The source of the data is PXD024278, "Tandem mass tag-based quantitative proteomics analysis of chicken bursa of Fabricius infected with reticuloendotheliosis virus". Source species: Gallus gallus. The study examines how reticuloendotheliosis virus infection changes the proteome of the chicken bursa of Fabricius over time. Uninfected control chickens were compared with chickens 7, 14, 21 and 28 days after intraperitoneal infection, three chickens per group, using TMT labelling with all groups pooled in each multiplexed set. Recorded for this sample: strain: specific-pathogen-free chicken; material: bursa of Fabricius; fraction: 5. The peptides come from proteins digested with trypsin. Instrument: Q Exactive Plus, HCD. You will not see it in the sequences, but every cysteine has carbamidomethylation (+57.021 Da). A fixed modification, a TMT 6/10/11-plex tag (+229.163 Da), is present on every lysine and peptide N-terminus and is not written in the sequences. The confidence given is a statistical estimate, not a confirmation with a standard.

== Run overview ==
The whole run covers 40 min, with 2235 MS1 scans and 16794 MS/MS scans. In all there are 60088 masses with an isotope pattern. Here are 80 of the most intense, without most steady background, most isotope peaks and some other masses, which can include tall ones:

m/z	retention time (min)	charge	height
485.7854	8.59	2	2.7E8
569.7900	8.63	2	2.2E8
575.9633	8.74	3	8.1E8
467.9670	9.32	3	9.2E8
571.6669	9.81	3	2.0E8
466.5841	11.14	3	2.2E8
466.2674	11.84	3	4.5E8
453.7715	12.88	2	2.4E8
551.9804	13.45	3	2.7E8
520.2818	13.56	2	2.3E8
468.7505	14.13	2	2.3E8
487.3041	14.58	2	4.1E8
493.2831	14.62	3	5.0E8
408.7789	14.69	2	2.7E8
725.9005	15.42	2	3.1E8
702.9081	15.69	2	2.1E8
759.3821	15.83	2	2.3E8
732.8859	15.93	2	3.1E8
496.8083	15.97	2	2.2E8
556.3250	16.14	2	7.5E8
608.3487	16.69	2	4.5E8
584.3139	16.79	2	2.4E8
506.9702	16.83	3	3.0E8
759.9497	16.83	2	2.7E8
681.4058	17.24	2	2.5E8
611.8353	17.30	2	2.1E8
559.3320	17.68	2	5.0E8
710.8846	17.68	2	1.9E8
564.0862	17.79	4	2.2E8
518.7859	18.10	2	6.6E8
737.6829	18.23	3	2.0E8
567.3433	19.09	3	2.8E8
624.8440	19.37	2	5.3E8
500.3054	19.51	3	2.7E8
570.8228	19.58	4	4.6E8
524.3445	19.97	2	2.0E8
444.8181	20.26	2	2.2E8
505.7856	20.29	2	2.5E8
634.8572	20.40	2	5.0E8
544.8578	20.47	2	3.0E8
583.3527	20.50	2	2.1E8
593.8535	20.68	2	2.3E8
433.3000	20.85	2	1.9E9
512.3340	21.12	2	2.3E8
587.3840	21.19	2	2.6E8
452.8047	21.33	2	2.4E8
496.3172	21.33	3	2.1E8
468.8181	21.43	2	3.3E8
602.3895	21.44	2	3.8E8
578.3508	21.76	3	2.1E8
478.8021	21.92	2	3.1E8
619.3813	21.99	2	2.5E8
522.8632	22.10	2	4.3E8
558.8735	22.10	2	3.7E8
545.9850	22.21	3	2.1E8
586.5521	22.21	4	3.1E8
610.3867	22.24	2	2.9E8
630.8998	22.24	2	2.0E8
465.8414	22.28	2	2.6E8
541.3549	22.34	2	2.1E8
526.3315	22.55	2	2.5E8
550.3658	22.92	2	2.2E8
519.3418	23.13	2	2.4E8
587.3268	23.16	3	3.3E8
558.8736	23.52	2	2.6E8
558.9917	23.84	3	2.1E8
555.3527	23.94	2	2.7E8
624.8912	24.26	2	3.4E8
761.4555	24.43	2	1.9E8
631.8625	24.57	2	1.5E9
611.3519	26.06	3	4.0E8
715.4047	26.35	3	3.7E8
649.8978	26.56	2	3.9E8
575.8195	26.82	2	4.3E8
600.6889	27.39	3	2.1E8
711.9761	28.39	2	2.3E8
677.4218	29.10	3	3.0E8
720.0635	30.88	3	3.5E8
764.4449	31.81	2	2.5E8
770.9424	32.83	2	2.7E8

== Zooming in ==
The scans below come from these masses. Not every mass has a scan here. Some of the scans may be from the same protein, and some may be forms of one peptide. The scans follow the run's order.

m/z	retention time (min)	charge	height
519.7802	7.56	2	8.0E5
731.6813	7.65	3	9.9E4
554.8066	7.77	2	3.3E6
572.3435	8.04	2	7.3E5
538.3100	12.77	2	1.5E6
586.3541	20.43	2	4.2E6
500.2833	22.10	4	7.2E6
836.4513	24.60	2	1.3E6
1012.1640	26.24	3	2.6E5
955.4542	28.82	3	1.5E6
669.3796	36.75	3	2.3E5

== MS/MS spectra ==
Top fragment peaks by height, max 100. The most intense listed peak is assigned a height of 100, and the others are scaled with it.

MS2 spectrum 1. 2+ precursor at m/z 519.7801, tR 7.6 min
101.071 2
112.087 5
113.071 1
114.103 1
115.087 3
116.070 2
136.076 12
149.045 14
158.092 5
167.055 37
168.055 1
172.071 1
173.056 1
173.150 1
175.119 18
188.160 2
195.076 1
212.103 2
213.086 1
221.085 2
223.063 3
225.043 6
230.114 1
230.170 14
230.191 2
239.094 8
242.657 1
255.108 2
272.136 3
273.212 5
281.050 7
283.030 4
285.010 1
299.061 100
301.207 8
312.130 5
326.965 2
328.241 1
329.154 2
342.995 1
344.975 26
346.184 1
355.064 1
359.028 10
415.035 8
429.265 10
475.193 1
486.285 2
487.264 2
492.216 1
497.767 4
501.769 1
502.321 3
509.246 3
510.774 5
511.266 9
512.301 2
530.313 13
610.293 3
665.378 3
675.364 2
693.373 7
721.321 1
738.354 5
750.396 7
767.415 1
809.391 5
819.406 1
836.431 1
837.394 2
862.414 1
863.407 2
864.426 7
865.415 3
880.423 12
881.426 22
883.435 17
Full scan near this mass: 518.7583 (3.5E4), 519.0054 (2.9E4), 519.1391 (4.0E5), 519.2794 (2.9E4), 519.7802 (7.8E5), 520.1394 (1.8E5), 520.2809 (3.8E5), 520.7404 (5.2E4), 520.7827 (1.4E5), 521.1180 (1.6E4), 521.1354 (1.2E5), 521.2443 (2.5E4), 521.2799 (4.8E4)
Candidates, best first:
1. AQTYGNR: 99%
Fragment annotation: 175.119 is y1, 230.170 is cleaved tag, 530.313 is b3, 136.076 is immonium Y, 429.265 is b2, 511.266 is parent-NH3 2+, 301.207 is b1, 693.373 is b4, 750.396 is b5, 112.087 is immonium R-NH3, 158.092 is y1-NH3, 273.212 is a1, 510.774 is parent-H2O 2+, 738.354 is y6, 610.293 is y5, 509.246 is y4, 665.378 is a4, 502.321 is a3, 272.136 is y2-NH3, 329.154 is y3-NH3, 512.301 is b3-H2O, 675.364 is b4-H2O, 101.071 is immonium Q, 346.184 is y3, 721.321 is y6-NH3, 492.216 is y4-NH3

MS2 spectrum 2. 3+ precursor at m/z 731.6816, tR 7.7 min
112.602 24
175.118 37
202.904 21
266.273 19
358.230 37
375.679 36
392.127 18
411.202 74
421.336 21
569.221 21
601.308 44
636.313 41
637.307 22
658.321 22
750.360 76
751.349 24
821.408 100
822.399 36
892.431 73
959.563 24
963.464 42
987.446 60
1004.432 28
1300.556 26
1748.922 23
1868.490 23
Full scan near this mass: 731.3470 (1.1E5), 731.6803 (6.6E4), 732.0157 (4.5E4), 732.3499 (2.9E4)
Candidates, best first:
1. QYDNAAANQNSNATSHTR via the M+1 peak: 99%
Fragment annotation: 821.408 is b5, 750.360 is b4, 892.431 is b6, 987.446 is y9, 601.308 is y5, 963.464 is b7, 636.313 is b3, 358.230 is b1, 175.118 is y1

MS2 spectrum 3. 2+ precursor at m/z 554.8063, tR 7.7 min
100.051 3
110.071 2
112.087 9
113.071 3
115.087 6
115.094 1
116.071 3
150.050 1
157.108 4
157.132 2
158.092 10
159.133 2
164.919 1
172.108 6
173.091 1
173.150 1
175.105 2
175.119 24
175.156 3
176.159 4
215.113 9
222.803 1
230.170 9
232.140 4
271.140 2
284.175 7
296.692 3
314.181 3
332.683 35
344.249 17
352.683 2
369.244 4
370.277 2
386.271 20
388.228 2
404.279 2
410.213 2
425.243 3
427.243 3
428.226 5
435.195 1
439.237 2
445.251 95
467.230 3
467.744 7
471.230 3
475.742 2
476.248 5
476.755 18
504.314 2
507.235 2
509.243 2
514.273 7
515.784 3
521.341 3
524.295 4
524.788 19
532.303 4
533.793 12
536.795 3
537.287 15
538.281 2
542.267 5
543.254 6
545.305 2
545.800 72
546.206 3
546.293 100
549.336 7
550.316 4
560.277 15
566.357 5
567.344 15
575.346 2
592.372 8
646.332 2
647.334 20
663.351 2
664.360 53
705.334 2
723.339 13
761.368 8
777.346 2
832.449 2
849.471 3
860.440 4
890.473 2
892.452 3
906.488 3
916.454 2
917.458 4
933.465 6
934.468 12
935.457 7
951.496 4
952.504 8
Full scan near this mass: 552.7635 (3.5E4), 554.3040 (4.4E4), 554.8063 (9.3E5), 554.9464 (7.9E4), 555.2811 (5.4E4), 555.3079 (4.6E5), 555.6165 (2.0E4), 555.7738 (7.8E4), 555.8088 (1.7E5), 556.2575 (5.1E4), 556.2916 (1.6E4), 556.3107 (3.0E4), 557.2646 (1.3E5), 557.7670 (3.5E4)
Candidates, best first:
1. RYN[+0.9840]GGVGR: 99%
Fragment annotation: 546.293 is parent-NH3 2+, 445.251 is y5, 545.800 is parent-H2O 2+, 664.360 is b3, 175.119 is y1, 647.334 is b3-NH3, 386.271 is b1, 560.277 is y6, 723.339 is y7, 158.092 is y1-NH3, 230.170 is cleaved tag, 215.113 is y2-NH3, 112.087 is immonium R-NH3, 549.336 is b2, 543.254 is y6-NH3, 428.226 is y5-NH3, 532.303 is b2-NH3, 157.108 is y1-H2O, 860.440 is b6-NH3, 917.458 is b7-NH3, 232.140 is y2, 314.181 is y3-NH3, 521.341 is a2, 271.140 is int(GGVG), 388.228 is y4, 439.237 is b6 2+, 352.683 is b4-NH3 2+

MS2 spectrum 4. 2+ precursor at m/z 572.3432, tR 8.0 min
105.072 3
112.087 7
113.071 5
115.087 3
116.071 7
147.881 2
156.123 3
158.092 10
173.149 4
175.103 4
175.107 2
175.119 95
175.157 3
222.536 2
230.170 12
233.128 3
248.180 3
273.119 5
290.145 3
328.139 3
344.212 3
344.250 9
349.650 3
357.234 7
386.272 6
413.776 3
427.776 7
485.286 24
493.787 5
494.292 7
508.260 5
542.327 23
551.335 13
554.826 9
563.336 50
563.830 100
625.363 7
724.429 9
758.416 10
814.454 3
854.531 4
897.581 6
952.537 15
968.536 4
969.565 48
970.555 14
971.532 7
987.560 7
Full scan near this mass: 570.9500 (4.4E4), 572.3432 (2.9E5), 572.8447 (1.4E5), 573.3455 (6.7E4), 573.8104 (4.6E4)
Candidates, best first: none found

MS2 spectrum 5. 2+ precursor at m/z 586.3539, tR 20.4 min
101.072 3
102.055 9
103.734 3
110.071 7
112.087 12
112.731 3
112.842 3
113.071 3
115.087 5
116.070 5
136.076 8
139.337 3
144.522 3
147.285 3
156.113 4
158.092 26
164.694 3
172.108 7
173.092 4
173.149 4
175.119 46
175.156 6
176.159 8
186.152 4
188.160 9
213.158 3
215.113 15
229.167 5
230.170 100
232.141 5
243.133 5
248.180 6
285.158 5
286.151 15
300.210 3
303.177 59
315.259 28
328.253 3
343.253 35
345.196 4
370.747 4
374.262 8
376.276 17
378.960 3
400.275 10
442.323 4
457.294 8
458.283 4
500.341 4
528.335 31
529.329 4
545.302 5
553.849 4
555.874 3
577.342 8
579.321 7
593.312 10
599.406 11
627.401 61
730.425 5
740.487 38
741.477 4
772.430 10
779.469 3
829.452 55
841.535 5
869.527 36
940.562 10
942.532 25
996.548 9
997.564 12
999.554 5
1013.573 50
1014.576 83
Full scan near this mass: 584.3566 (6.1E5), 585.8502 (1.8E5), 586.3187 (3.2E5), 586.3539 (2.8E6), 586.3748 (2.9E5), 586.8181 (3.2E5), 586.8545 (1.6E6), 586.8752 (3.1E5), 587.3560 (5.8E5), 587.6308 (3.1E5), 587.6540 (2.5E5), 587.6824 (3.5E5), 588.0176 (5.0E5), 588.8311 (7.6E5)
Candidates, best first:
1. LGGAVLEAGR: 99%
Fragment annotation: 230.170 is cleaved tag, 627.401 is b5, 303.177 is y3, 829.452 is y9, 175.119 is y1, 740.487 is b6, 869.527 is b7, 343.253 is b1, 528.335 is b4, 315.259 is a1, 158.092 is y1-NH3, 215.113 is y2-NH3, 286.151 is y3-NH3, 112.087 is immonium R-NH3, 599.406 is a5, 772.430 is y8, 400.275 is b2, 940.562 is b8, 102.055 is immonium E, 457.294 is b3, 577.342 is parent-H2O 2+, 841.535 is a7, 243.133 is int(LE), 232.141 is y2, 545.302 is y5, 285.158 is int(GGAV), 500.341 is a4, 213.158 is int(VL)

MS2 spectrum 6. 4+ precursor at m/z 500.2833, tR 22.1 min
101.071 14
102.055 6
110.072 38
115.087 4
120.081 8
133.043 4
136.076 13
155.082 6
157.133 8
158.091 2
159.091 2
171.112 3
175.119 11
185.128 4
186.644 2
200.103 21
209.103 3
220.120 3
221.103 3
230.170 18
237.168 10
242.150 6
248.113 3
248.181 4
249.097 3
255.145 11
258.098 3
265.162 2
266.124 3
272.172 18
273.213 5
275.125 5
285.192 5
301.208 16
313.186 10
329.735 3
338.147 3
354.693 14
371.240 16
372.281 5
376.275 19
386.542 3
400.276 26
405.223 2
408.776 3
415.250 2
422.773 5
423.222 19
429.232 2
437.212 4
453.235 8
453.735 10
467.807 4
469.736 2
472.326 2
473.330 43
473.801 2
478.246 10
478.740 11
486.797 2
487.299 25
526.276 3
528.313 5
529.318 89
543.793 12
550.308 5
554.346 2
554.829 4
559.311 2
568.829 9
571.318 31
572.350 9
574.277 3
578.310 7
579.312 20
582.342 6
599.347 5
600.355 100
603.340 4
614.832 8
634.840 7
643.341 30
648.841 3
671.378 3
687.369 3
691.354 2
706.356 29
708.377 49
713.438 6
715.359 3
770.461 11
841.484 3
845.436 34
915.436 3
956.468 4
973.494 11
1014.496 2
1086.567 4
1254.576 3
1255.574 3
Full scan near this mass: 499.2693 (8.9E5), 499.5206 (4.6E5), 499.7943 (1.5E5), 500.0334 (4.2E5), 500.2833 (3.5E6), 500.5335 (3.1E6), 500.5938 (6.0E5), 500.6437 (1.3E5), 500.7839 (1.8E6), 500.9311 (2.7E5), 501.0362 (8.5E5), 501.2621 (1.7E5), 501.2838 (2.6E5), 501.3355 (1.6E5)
Candidates, best first:
1. AVEALGAALQHHAEVPR: 99%
Fragment annotation: 600.355 is b4, 529.318 is b3, 708.377 is y6, 110.072 is immonium H, 845.436 is y7, 571.318 is y5, 643.341 is y12 2+, 400.276 is b2, 200.103 is int(GAA), 579.312 is y10 2+, 423.222 is y7 2+, 230.170 is cleaved tag, 272.172 is y2, 301.208 is b1, 371.240 is y3, 354.693 is y6 2+, 101.071 is immonium Q, 543.793 is y9 2+, 175.119 is y1, 255.145 is y2-NH3, 973.494 is y8, 770.461 is b6, 478.740 is y8-NH3 2+, 313.186 is int(ALQ), 478.246 is y8-H2O 2+, 157.133 is int(AL-CO), 614.832 is y11 2+, 102.055 is immonium E, 242.150 is int(LQ), 713.438 is b5, 582.342 is b4-H2O, 275.125 is int(HH), 273.213 is a1, 372.281 is a2, 437.212 is int(HAEV), 956.468 is y8-NH3, 185.128 is int(AL), 209.103 is int(HA), 266.124 is int(QH), 386.542 is y10 3+, 171.112 is int(LG), 338.147 is int(HAE), 158.091 is y1-NH3, 691.354 is y6-NH3, 429.232 is y12 3+

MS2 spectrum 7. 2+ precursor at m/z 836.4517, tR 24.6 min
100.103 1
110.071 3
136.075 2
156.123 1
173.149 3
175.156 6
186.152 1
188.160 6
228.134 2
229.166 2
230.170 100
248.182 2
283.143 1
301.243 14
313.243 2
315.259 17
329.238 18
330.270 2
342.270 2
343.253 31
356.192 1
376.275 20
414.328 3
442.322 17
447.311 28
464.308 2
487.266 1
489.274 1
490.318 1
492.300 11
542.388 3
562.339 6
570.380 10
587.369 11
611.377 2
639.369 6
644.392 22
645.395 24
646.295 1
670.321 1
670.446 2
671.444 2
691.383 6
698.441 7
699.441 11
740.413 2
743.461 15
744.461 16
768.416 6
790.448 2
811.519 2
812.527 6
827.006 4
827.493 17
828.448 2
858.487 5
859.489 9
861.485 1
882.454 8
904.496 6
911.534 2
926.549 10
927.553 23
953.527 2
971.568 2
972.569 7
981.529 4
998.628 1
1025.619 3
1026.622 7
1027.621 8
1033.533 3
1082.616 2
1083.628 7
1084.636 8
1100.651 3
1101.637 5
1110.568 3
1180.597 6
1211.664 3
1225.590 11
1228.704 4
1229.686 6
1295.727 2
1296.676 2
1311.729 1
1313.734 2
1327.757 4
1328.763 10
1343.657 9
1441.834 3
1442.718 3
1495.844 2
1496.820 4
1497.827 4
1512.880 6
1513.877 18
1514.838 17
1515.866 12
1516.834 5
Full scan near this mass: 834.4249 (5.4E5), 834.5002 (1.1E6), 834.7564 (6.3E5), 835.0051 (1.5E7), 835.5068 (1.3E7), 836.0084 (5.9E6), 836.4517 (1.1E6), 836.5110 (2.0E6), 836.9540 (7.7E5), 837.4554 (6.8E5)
Candidates, best first:
1. VYFENVEDAK: 99%
Fragment annotation: 230.170 is cleaved tag, 447.311 is y2, 376.275 is y1, 329.238 is b1, 301.243 is a1, 492.300 is b2, 1225.590 is b8, 1343.657 is y9, 882.454 is b5, 562.339 is y3, 768.416 is b4, 691.383 is y4, 639.369 is b3, 904.496 is y6, 1180.597 is y8, 981.529 is b6, 1033.533 is y7, 1110.568 is b7, 740.413 is a4, 790.448 is y5, 464.308 is a2, 611.377 is a3, 953.527 is a6, 136.075 is immonium Y

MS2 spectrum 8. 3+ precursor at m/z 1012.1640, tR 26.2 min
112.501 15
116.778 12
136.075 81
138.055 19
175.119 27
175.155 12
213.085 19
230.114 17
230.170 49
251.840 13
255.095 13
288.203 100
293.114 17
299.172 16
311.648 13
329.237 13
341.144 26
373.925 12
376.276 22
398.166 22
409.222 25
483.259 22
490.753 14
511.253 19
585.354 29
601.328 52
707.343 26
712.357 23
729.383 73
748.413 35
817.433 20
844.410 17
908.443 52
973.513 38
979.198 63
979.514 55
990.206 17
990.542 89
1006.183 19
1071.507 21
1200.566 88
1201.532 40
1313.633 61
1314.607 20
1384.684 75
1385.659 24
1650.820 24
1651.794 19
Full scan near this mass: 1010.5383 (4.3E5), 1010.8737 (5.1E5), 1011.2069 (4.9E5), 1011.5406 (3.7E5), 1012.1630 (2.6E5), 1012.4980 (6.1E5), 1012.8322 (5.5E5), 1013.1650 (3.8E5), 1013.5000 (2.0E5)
Candidates, best first:
1. VQQYCYELAPDQGLQPADQPTDLR: 99%
Fragment annotation: 288.203 is y2, 1200.566 is b7, 136.075 is immonium Y, 1384.684 is b9, 729.383 is y6, 1313.633 is b8, 908.443 is b5, 601.328 is y5, 230.170 is cleaved tag, 748.413 is b4, 585.354 is b3, 175.119 is y1, 341.144 is int(PDQ), 1650.820 is y15, 712.357 is y6-NH3, 398.166 is int(PDQG), 1071.507 is b6, 213.085 is int(PD), 511.253 is int(PDQGL), 844.410 is y7, 293.114 is int(YE), 299.172 is int(QGL), 329.237 is b1

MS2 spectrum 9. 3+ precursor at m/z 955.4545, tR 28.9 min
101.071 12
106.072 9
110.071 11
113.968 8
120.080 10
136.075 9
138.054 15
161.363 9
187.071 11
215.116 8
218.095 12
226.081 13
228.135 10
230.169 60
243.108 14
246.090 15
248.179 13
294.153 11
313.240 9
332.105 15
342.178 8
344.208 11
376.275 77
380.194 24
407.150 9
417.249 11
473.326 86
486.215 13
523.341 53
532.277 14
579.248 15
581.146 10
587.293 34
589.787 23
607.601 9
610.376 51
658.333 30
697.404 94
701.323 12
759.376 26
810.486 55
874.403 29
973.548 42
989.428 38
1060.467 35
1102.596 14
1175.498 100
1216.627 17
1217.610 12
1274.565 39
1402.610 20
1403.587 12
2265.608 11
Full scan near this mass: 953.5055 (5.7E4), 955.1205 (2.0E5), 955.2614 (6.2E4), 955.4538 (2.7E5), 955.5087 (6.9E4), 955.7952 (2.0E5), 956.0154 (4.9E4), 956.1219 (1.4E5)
Candidates, best first:
1. NQDATDDADVQNMNEYLSSFK via the M+1 peak: 99%
Fragment annotation: 1175.498 is b9, 697.404 is y4, 376.275 is y1, 230.169 is cleaved tag, 810.486 is y5, 523.341 is y2, 610.376 is y3, 973.548 is y6, 1274.565 is b10, 989.428 is b7, 1060.467 is b8, 587.293 is b3, 658.333 is b4, 874.403 is b6, 759.376 is b5, 1402.610 is b11, 1216.627 is y8, 332.105 is int(TDD), 246.090 is int(NM), 243.108 is int(QN), 1102.596 is y7, 218.095 is int(NM-CO), 101.071 is immonium Q, 187.071 is int(DA), 344.208 is b1, 120.080 is immonium F, 228.135 is int(VQ), 407.150 is int(NEY), 136.075 is immonium Y, 342.178 is int(VQN)

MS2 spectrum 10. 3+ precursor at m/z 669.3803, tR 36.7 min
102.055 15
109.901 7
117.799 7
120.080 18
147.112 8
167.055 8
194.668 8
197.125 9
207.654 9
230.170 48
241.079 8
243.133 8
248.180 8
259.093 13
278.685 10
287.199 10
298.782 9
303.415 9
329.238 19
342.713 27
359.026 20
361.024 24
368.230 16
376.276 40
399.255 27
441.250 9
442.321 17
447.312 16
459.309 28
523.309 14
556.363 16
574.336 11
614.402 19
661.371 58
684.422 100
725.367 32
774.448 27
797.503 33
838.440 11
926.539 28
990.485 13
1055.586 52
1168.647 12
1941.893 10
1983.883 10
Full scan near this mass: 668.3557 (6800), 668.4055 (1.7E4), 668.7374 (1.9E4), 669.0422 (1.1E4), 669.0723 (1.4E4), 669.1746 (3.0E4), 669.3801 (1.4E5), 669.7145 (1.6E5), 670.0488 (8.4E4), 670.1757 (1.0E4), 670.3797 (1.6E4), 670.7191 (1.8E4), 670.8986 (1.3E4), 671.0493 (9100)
Candidates, best first:
1. VLNQLEELLSDM[+15.9949]K: 99%
Fragment annotation: 684.422 is b4, 661.371 is y4-CH4SO, 1055.586 is b7, 230.170 is cleaved tag, 376.276 is y1, 797.503 is b5, 725.367 is y4, 459.309 is y2-CH4SO, 926.539 is b6, 774.448 is y5-CH4SO, 329.238 is b1, 442.321 is b2, 556.363 is b3, 102.055 is immonium E, 523.309 is y2, 259.093 is int(EE), 838.440 is y5, 574.336 is y3-CH4SO, 243.133 is int(LE), 241.079 is int(EE-H2O)

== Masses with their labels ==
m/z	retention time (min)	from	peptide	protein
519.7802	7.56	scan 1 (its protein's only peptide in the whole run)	AQTYGNR	XRCC6 (rests on one peptide)
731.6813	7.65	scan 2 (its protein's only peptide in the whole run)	QYDNAAANQNSNATSHTR via the M+1 peak	USP6NL (rests on one peptide)
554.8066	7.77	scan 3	RYN[+0.9840]GGVGR	Large ribosomal subunit protein uL22 (A0A1D5PR40)
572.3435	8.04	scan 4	no label	-
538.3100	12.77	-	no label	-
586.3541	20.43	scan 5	LGGAVLEAGR	ACAP1
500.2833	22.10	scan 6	AVEALGAALQHHAEVPR	ACAP1
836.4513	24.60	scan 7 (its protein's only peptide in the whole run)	VYFENVEDAK	Transformer-2 protein homolog beta (Q9DDU8) (rests on one peptide)
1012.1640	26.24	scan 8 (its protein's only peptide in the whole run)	VQQYCYELAPDQGLQPADQPTDLR	LIN9 (rests on one peptide)
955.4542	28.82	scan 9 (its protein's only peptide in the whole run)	NQDATDDADVQNMNEYLSSFK via the M+1 peak	Chromodomain helicase DNA binding protein 3 (A0A8V0X6P8) (rests on one peptide)
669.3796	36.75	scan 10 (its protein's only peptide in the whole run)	VLNQLEELLSDM[+15.9949]K	Chromodomain helicase DNA binding protein 3 (A0A8V0X6P8) (rests on one peptide)

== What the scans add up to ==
- Scans 5 and 6: 2 peptides of Arf-GAP with coiled-coil, ANK repeat and PH domain-containing protein (ACAP1, A0A8V0XEN4). These scans cover residues 41-50 and 129-145 of its 821 residues.
- Scans 9 and 10: 2 peptides of Chromodomain helicase DNA binding protein 3 (LOC107050721, A0A8V0X6P8). These scans cover residues 437-457 and 1014-1026 of its 1151 residues.